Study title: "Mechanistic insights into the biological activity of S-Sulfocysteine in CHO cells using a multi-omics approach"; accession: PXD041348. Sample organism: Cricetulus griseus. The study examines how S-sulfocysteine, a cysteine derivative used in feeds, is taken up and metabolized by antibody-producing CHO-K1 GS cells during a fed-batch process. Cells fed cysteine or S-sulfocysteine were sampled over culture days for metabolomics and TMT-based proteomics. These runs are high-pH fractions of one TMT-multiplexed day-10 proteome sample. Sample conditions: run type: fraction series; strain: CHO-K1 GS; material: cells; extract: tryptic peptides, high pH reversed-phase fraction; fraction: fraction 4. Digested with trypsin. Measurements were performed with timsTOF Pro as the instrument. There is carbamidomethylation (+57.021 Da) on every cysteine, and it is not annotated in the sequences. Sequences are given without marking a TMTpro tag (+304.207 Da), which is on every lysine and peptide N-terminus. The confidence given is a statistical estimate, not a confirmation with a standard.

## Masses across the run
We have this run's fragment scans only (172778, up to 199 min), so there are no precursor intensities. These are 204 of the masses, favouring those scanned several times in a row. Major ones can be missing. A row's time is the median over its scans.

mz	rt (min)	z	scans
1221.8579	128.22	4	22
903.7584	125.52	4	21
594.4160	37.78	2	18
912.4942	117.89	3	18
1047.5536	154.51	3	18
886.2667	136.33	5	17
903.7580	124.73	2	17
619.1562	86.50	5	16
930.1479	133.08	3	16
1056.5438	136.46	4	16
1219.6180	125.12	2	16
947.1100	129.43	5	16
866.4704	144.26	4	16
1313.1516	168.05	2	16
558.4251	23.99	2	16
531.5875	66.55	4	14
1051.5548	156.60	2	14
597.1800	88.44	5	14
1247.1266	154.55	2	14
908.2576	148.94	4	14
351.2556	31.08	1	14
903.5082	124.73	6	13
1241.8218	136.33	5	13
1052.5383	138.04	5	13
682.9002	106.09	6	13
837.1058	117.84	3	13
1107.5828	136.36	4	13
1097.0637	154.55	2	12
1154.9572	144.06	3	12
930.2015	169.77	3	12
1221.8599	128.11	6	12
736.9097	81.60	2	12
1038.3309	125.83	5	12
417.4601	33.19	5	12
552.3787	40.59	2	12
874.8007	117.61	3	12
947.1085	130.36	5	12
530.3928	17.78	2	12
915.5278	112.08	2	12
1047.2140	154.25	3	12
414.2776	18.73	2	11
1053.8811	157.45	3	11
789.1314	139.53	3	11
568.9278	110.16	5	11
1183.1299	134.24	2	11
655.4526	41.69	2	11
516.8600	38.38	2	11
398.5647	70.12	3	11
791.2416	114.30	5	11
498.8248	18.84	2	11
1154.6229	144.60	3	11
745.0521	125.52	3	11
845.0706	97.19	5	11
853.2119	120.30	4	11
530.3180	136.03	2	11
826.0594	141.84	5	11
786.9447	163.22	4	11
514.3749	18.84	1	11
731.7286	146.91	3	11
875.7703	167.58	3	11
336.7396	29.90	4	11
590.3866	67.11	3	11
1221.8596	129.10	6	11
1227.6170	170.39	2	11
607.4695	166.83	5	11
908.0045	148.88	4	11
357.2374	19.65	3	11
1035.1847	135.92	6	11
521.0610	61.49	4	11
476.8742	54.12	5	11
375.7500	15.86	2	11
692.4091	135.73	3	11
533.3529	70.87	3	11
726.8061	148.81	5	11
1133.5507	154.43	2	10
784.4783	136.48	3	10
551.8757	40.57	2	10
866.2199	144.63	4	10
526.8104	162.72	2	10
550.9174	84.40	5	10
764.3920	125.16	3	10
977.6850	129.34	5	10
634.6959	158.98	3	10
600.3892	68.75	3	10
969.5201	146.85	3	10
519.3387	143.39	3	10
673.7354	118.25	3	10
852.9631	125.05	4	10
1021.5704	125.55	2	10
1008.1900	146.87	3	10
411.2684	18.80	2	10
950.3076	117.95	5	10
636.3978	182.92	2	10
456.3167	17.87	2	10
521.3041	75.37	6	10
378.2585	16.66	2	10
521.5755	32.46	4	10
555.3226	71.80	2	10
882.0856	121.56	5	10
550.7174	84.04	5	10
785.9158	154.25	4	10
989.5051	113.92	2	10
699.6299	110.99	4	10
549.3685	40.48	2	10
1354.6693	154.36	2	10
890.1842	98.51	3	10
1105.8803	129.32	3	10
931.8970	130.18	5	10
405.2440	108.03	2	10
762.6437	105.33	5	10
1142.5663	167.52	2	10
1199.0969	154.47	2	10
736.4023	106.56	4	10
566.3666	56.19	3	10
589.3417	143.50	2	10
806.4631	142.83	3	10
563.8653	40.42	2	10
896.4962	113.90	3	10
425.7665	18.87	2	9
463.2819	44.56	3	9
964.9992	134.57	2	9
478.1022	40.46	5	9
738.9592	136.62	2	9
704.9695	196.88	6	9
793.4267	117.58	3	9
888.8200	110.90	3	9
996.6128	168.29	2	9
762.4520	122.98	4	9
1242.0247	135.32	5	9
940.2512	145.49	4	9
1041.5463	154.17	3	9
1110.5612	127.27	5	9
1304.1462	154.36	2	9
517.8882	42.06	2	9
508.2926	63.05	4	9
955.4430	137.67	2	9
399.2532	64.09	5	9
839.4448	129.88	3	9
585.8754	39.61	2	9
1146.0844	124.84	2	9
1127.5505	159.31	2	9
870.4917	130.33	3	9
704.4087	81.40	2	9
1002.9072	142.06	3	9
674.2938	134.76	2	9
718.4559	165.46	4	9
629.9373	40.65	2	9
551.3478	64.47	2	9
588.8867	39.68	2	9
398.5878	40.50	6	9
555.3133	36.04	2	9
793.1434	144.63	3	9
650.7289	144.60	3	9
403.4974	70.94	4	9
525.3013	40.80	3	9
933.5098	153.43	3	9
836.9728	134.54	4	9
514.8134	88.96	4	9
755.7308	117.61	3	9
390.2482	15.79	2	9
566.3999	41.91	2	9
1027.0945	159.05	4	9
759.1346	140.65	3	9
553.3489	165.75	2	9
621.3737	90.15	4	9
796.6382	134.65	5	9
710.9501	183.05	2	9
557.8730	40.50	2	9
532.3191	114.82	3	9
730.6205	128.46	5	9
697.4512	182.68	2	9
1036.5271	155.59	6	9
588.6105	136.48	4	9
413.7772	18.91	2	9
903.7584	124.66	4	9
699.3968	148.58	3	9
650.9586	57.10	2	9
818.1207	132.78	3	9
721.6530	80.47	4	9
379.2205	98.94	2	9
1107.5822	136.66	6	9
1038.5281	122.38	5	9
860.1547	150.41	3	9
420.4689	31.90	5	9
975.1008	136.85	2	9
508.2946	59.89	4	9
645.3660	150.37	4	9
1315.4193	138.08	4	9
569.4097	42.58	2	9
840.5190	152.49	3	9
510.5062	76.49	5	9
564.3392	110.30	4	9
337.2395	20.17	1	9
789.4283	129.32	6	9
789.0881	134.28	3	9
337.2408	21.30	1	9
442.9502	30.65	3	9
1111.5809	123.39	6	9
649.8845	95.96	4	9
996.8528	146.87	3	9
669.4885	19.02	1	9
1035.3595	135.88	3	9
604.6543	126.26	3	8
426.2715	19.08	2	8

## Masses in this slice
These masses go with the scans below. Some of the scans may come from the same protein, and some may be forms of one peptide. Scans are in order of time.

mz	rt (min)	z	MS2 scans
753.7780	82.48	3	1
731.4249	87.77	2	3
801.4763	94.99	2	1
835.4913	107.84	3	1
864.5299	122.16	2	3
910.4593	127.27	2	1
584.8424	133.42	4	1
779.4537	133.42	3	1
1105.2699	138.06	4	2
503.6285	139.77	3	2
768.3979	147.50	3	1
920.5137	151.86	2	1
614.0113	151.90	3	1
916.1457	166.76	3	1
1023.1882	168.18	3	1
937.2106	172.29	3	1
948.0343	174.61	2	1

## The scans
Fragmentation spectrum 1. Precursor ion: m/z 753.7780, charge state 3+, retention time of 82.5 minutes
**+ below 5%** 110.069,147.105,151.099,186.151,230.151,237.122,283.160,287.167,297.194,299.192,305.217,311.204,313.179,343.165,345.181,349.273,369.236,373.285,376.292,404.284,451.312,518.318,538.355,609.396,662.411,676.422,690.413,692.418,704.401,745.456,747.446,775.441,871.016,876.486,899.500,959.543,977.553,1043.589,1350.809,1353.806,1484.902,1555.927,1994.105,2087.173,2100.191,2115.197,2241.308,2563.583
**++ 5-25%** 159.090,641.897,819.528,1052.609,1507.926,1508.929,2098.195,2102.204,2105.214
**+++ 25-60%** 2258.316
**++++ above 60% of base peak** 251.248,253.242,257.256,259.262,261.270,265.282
Fragment assignments: 451.31 (y1) | 641.90 (y6++) | 692.42 (y7++) | 1484.90 (y8) | 1555.93 (y9) | 404.28 (b1) | 518.32 (b2) | 704.40 (b3) | 775.44 (b4) | 876.49 (b5) | 977.55 (b6) | 959.54 (b6-H2O) | 376.29 (a1) | 676.42 (a3) | 747.45 (a4) | 159.09 (imm. W)
Proposed sequence: VNWATTPSSQKK
P(correct): 90%
From: Nucleolysin TIAR (Tial1, A0A9J7FH45)

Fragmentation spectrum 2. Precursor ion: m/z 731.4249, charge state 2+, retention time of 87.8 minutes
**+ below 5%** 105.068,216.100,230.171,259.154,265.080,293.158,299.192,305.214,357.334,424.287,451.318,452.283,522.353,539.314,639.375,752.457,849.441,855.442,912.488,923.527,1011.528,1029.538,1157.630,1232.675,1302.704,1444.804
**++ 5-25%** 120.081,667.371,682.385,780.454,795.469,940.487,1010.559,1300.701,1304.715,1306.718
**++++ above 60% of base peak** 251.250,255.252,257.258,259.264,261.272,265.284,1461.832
Fragment assignments: 451.32 (y1) | 522.35 (y2) | 682.39 (y3) | 795.47 (y4) | 923.53 (y5) | 1010.56 (y6) | 452.28 (b1) | 539.31 (b2) | 667.37 (b3) | 780.45 (b4) | 940.49 (b5) | 1011.53 (b6) | 424.29 (a1) | 639.38 (a3) | 752.46 (a4) | 912.49 (a5) | 1461.83 (p) | 120.08 (imm. F) | 305.21 (tag ion)
Proposed sequence: FSQICAK
P(correct): 90%
From: ATP synthase F(1) complex subunit epsilon, mitochondrial (Atp5f1e, A0A8C2QLU2)

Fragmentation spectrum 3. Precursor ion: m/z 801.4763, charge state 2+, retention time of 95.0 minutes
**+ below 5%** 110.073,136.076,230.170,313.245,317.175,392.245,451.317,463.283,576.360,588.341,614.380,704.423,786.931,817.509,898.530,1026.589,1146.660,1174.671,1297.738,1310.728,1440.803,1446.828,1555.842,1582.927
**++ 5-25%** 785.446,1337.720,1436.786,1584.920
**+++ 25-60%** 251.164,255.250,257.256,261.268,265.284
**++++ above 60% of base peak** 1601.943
Fragment assignments: 451.32 (y1) | 614.38 (y2) | 785.45 (y4) | 898.53 (y5) | 1026.59 (y6) | 392.25 (b1) | 463.28 (b2) | 576.36 (b3) | 704.42 (b4) | 817.51 (b5) | 1601.94 (p) | 136.08 (imm. Y)
Proposed sequence: SAIQLGNYK
P(correct): 90%
From: Decorin (Dcn, G3HJG6)

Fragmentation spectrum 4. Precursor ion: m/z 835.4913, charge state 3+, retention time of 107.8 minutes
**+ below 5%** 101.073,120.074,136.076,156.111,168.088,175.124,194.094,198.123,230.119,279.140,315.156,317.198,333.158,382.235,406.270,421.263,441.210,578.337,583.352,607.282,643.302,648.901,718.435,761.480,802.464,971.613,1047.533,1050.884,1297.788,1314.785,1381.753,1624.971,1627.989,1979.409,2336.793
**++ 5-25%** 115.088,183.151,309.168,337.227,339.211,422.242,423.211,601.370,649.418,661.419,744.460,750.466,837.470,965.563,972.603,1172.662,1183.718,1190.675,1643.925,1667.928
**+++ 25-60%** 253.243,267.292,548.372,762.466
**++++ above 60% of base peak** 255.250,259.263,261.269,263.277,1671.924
Fragment assignments: 548.37 (y2) | 649.42 (y3) | 750.47 (y4) | 965.56 (y6) | 1190.68 (y8) | 661.42 (b4) | 762.47 (b5) | 972.60 (b7) | 1314.79 (b10) | 1172.66 (y8-H2O) | 744.46 (b5-H2O) | 441.21 (internal PQSQ) | 643.30 (internal PQSQTT)
Proposed sequence: TIAATPIQTLPQSQTTPK
P(correct): 99%
From: POU domain protein (H671_5g13638, A0A061I1I6)

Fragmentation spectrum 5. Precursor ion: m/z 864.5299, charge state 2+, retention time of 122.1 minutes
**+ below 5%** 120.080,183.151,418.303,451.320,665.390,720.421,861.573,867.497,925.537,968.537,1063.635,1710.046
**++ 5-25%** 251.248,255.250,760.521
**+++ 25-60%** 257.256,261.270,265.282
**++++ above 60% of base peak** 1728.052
Fragment assignments: 451.32 (y1) | 760.52 (y4) | 861.57 (y5) | 418.30 (b1) | 720.42 (b5) | 867.50 (b6) | 968.54 (b7) | 1728.05 (p) | 120.08 (imm. F)
Proposed sequence: ISSGAFTPLVK
P(correct): 90%
From: Decorin (Dcn, G3HJG6)

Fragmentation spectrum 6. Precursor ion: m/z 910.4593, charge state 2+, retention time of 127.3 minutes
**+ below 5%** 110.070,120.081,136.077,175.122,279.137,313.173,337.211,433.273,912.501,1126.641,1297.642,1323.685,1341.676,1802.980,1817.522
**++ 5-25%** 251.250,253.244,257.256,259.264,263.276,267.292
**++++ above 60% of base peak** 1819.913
Fragment assignments: 175.12 (y1) | 433.27 (b1) | 1819.91 (p) | 120.08 (imm. F) | 136.08 (imm. Y)
Proposed sequence: QAMFNYFQVPDR
P(correct): 60%
From: N-acetyl-D-glucosamine kinase (Nagk, A0A8C2L9W5), if the peptide is right

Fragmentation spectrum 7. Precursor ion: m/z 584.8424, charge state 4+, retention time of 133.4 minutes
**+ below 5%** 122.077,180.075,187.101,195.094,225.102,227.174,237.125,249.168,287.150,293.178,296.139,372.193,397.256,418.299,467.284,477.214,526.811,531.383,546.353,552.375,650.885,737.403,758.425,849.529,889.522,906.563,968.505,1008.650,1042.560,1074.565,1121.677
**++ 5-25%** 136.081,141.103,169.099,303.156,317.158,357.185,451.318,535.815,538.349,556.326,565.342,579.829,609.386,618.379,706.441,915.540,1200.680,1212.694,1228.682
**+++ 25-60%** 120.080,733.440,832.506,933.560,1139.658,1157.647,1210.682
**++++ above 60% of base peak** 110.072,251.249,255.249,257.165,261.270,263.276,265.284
Fragment assignments: 451.32 (y1) | 538.35 (y2) | 609.39 (y3) | 706.44 (y4) | 418.30 (b1) | 531.38 (b2) | 733.44 (b4) | 832.51 (b5) | 933.56 (b6) | 535.82 (b7++) | 1157.65 (b8) | 1228.68 (b9) | 915.54 (b6-H2O) | 526.81 (b7-H2O++) | 1210.68 (b9-H2O) | 110.07 (imm. H) | 120.08 (imm. F)
Proposed sequence: ILSDVTHSAVFGVPASK
P(correct): 99%
From: AP2-associated protein kinase 1 (Aak1, A0A9J7GFS3)

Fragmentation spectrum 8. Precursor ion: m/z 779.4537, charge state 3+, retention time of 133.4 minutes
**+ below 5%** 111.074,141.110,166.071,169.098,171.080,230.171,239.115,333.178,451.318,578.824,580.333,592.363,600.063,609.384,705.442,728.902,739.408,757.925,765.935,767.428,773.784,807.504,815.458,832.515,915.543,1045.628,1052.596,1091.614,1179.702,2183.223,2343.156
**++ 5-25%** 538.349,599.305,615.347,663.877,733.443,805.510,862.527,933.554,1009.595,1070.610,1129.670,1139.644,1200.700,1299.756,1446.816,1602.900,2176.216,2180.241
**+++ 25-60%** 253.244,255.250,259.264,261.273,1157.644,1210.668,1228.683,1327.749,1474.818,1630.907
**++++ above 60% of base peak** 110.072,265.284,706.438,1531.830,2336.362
The same neutral mass as scan 7, in a different charge state and at about the same time. The peaks in common include that scan's b5, b6, b8, b9, y1, y2, y3 and y4.
Fragment assignments: 451.32 (y1) | 538.35 (y2) | 609.38 (y3) | 706.44 (y4) | 805.51 (y5) | 862.53 (y6) | 1009.60 (y7) | 1179.70 (y9) | 733.44 (b4) | 832.52 (b5) | 933.55 (b6) | 1070.61 (b7) | 1157.64 (b8) | 1228.68 (b9) | 1327.75 (b10) | 1474.82 (b11) | 1531.83 (b12) | 1630.91 (b13) | 592.36 (y3-NH3) | 915.54 (b6-H2O) | 1052.60 (b7-H2O) | 1139.64 (b8-H2O) | 1210.67 (b9-H2O) | 728.90 (b11-H2O++) | 705.44 (a4) | 1299.76 (a10) | 1446.82 (a11) | 773.78 (p-NH3+++) | 169.10 (internal PA) | 239.12 (internal TH) | 110.07 (imm. H) | 111.07 (imm. H M+1)
Proposed sequence: ILSDVTHSAVFGVPASK
P(correct): 99%
From: AP2-associated protein kinase 1 (Aak1, A0A9J7GFS3)

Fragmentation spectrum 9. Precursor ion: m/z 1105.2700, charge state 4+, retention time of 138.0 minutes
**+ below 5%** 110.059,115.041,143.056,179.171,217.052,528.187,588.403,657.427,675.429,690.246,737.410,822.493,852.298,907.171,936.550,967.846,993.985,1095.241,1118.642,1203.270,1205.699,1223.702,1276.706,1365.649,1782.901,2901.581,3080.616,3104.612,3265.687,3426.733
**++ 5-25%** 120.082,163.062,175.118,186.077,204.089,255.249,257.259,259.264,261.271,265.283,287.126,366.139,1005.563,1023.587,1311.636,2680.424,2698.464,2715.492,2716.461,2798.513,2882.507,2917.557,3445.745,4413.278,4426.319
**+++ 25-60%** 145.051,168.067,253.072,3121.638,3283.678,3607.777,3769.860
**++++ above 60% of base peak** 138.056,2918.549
Fragment assignments: 175.12 (y1) | 737.41 (y6) | 588.40 (b3) | 675.43 (b4) | 822.49 (b5) | 936.55 (b6) | 1023.59 (b7) | 1223.70 (b9) | 657.43 (b4-H2O) | 1005.56 (b7-H2O) | 1118.64 (b8-H2O) | 1205.70 (b9-H2O) | 1276.71 (b10-H2O) | 138.06 (HexNAc fragment) | 168.07 (HexNAc-2H2O) | 186.08 (HexNAc-H2O) | 204.09 (HexNAc) | 366.14 (HexHexNAc) | 528.19 (Hex2HexNAc) | 1095.24 (Y3+++) | 1203.27 (Y5+++) | 2715.49 (Y0) | 2918.55 (Y1) | 3121.64 (Y2) | 3283.68 (Y3) | 3445.75 (Y4) | 3607.78 (Y5) | 120.08 (imm. F)
Proposed sequence: LGLSFNSISAIDN[Glycan:HexNAc2Hex8]GTLANTPHLR
P(correct): 90%
From: Decorin (Dcn, G3HJG6)

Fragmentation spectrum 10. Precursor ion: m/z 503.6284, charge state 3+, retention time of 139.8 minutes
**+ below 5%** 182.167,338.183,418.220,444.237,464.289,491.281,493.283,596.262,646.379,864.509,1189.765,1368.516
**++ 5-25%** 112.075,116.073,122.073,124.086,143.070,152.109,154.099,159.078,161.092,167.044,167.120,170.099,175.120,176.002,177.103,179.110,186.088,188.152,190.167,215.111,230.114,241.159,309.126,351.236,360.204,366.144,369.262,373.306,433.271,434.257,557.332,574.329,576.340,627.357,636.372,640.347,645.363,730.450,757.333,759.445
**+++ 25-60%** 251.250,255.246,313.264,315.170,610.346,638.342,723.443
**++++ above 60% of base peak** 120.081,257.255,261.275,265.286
Fragment assignments: 175.12 (y1) | 360.20 (y3) | 574.33 (y5) | 645.36 (y6) | 434.26 (b1) | 491.28 (b2) | 638.34 (b3) | 864.51 (b5) | 215.11 (y2-NH3) | 627.36 (y6-H2O) | 610.35 (a3) | 120.08 (imm. F)
Proposed sequence: EGFLLALTQGR
P(correct): 99%
From: N-acetyl-D-glucosamine kinase (Nagk, A0A8C2L9W5)

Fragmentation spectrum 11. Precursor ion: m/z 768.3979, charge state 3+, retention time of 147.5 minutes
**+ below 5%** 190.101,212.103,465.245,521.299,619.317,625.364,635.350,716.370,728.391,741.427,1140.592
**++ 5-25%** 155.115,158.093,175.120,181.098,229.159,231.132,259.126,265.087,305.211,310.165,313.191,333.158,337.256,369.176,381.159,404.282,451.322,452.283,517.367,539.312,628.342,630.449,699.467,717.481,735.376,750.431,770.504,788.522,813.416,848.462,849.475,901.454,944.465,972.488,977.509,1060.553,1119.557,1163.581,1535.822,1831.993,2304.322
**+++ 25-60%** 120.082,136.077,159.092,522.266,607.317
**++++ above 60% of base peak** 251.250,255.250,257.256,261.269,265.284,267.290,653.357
Fragment assignments: 175.12 (y1) | 607.32 (y5) | 735.38 (y6) | 848.46 (y7) | 977.51 (y8) | 1163.58 (y9) | 452.28 (b1) | 539.31 (b2) | 653.36 (b3) | 849.48 (b5) | 1140.59 (b7) | 158.09 (y1-NH3) | 521.30 (b2-H2O) | 635.35 (b3-H2O) | 625.36 (a3) | 120.08 (imm. F) | 136.08 (imm. Y) | 159.09 (imm. W) | 305.21 (tag ion)
Proposed sequence: FSNPVQYWEIQPSTFR
P(correct): 99%
From: Decorin (Dcn, G3HJG6)

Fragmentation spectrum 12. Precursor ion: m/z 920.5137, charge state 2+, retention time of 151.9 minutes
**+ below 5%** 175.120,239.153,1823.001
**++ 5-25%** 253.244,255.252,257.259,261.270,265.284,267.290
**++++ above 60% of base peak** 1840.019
Fragment assignments: 175.12 (y1) | 1840.02 (p)
Proposed sequence: QTFSPFGQILEIR
P(correct): 60%
From: a variant or close relative of Nucleolysin TIAR (Tial1, A0A9J7FH45), if the peptide is right

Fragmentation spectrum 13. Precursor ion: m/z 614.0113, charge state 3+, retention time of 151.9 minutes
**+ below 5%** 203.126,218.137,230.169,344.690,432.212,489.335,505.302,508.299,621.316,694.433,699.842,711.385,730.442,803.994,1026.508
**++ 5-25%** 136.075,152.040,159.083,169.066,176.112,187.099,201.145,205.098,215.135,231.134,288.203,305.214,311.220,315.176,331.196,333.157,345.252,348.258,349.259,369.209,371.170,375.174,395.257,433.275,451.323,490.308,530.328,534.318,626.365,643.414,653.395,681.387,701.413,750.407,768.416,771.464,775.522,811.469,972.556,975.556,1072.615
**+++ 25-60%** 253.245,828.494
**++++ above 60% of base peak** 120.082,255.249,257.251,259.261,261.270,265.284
Fragment assignments: 288.20 (y2) | 530.33 (y4) | 643.41 (y5) | 771.46 (y6) | 828.49 (y7) | 975.56 (y8) | 1072.62 (y9) | 433.28 (b1) | 534.32 (b2) | 681.39 (b3) | 768.42 (b4) | 811.47 (y7-NH3) | 750.41 (b4-H2O) | 653.40 (a3) | 333.16 (internal FGQ) | 120.08 (imm. F) | 305.21 (tag ion)
Proposed sequence: QTFSPFGQILEIR
P(correct): 99%
From: a variant or close relative of Nucleolysin TIAR (Tial1, A0A9J7FH45)

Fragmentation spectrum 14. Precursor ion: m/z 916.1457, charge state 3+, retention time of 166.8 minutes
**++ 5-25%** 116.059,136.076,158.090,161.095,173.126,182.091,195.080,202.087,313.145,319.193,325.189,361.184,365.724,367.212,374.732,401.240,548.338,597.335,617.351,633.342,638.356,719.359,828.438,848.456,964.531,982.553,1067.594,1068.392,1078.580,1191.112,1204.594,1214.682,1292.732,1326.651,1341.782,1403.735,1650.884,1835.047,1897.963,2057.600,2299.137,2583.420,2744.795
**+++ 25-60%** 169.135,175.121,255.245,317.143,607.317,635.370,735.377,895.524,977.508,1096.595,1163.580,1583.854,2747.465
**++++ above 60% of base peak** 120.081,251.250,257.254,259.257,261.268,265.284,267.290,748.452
Compared with scan 11, this peptide measures about 443.24 Da heavier. Recurring here: scan 11's y1, y5, y6, y7, y8 and y9. Shifted by that mass: that scan's b1 to 895.52 (b6 here), b2 to 982.55 (b7 here), b3 to 1096.60 (b8 here), b5 to 1292.73 (b10 here), b7 to 1583.85 (b12 here).
Fragment assignments: 175.12 (y1) | 607.32 (y5) | 735.38 (y6) | 848.46 (y7) | 977.51 (y8) | 1163.58 (y9) | 1326.65 (y10) | 548.34 (b3) | 635.37 (b4) | 748.45 (b5) | 895.52 (b6) | 982.55 (b7) | 1096.60 (b8) | 1292.73 (b10) | 1583.85 (b12) | 158.09 (y1-NH3) | 617.35 (b4-H2O) | 964.53 (b7-H2O) | 1078.58 (b8-H2O) | 1403.74 (b11-NH3) | 325.19 (internal PVQ) | 120.08 (imm. F) | 136.08 (imm. Y)
Proposed sequence: SGVSLFSNPVQYWEIQPSTFR
P(correct): 99%
From: Decorin (Dcn, G3HJG6)

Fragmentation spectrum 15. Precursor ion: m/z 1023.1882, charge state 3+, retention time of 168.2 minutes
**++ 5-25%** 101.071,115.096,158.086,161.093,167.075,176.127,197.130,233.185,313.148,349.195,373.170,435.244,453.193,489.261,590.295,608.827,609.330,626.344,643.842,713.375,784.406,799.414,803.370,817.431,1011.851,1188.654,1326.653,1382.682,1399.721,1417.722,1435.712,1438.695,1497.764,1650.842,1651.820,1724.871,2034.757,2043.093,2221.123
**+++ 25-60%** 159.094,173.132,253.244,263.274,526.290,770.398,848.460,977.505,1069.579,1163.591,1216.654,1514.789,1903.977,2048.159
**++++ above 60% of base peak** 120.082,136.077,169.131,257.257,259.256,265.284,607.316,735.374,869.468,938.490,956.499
Relative to scan 14, this peptide measures about 321.13 Da heavier. Recurring here: scan 14's y5, y6, y7, y8, y9 and y10. Moved by the same mass: that scan's b3 to 869.47 (b6 here), b4 to 956.50 (b7 here), b5 to 1069.58 (b8 here), b6 to 1216.65 (b9 here), b8 to 1417.72 (b11 here).
Fragment assignments: 607.32 (y5) | 735.37 (y6) | 848.46 (y7) | 977.51 (y8) | 489.26 (y8++) | 1163.59 (y9) | 1326.65 (y10) | 1650.84 (y13) | 626.34 (b3) | 713.38 (b4) | 770.40 (b5) | 869.47 (b6) | 956.50 (b7) | 1069.58 (b8) | 1216.65 (b9) | 1417.72 (b11) | 1514.79 (b12) | 590.30 (y5-NH3) | 938.49 (b7-H2O) | 1399.72 (b11-H2O) | 1497.76 (b12-NH3) | 1724.87 (b14-NH3) | 1188.65 (a9) | 197.13 (internal PV) | 313.15 (internal QPS) | 803.37 (internal PVQYWE) | 101.07 (imm. Q) | 120.08 (imm. F) | 136.08 (imm. Y) | 159.09 (imm. W)
Proposed sequence: ASYSGVSLFSNPVQYWEIQPSTFR
P(correct): 99%
From: Decorin (Dcn, G3HJG6)

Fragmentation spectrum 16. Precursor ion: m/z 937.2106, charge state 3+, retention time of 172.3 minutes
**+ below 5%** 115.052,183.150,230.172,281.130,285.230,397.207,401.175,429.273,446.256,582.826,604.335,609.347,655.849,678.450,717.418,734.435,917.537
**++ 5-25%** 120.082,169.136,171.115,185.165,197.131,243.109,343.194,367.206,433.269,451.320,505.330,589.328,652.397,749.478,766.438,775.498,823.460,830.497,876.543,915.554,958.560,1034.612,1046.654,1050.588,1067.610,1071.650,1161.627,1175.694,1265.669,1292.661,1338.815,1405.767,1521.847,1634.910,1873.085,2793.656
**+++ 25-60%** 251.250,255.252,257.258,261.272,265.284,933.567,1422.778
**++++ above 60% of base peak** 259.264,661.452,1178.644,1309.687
Fragment assignments: 451.32 (y1) | 661.45 (y3) | 775.50 (y4) | 876.54 (y5) | 933.57 (y6) | 1046.65 (y7) | 1175.69 (y8) | 505.33 (b2) | 652.40 (b3) | 766.44 (b4) | 823.46 (b5) | 1050.59 (b7) | 1178.64 (b8) | 1309.69 (b9) | 1422.78 (b10) | 1521.85 (b11) | 1634.91 (b12) | 915.55 (y6-H2O) | 1161.63 (b8-NH3) | 1292.66 (b9-NH3) | 243.11 (internal NQ) | 120.08 (imm. F)
Proposed sequence: TVFNGLNQMIVIELGTNPLK
P(correct): 99%
From: Decorin (Dcn, G3HJG6)

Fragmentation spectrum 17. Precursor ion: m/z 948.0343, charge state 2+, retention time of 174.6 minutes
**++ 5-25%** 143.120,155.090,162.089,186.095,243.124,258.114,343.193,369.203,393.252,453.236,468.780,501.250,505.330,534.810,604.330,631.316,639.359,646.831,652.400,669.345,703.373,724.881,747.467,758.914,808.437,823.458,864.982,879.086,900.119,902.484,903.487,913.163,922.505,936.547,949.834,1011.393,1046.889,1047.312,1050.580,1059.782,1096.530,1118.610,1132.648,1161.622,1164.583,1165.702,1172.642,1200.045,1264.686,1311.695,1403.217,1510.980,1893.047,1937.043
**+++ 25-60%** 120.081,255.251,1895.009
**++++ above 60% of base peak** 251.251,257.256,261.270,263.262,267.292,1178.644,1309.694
Compared with scan 16, this peptide measures about 914.56 Da lighter. Recurring here: scan 16's b2, b3, b5, b7, b8 and b9.
Fragment assignments: 505.33 (b2) | 652.40 (b3) | 823.46 (b5) | 936.55 (b6) | 1050.58 (b7) | 1178.64 (b8) | 1309.69 (b9) | 1161.62 (b8-NH3) | 120.08 (imm. F)
Proposed sequence: TVFNGLNQMIVIEL
P(correct): 99%
From: Decorin (Dcn, G3HJG6)

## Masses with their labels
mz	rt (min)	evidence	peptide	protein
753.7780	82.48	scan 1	VNWATTPSSQKK	Tial1
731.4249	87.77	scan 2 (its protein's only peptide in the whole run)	FSQICAK	Atp5f1e (rests on one peptide)
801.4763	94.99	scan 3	SAIQLGNYK	Dcn
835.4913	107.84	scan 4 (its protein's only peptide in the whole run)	TIAATPIQTLPQSQTTPK	POU domain protein (A0A061I1I6) (rests on one peptide)
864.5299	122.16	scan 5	ISSGAFTPLVK	Dcn
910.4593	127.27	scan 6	QAMFNYFQVPDR (uncertain)	Nagk, if the peptide is right
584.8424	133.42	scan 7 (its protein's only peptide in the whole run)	ILSDVTHSAVFGVPASK	Aak1 (rests on one peptide)
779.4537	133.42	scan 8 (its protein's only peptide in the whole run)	ILSDVTHSAVFGVPASK	Aak1 (rests on one peptide)
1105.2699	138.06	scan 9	LGLSFNSISAIDN[Glycan:HexNAc2Hex8]GTLANTPHLR	Dcn
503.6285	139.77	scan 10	EGFLLALTQGR	Nagk
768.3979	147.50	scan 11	FSNPVQYWEIQPSTFR	Dcn
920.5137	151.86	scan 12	QTFSPFGQILEIR (uncertain)	a variant or close relative of Tial1, if the peptide is right
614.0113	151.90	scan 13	QTFSPFGQILEIR	a variant or close relative of Tial1
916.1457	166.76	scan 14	SGVSLFSNPVQYWEIQPSTFR	Dcn
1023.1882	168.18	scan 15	ASYSGVSLFSNPVQYWEIQPSTFR	Dcn
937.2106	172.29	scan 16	TVFNGLNQMIVIELGTNPLK	Dcn
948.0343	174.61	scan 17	TVFNGLNQMIVIEL	Dcn

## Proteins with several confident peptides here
- Scans 1 and 13: 2 peptides of Nucleolysin TIAR (Tial1, A0A9J7FH45) or of its close relatives. Scan 12 may belong here too.
- Scans 3, 5, 9, 11, 14, 15, 16 and 17: 8 peptides of Decorin (Dcn, G3HJG6). These scans cover residues 123-133, 171-190, 253-275, 325-348 and 354-362 of its 362 residues.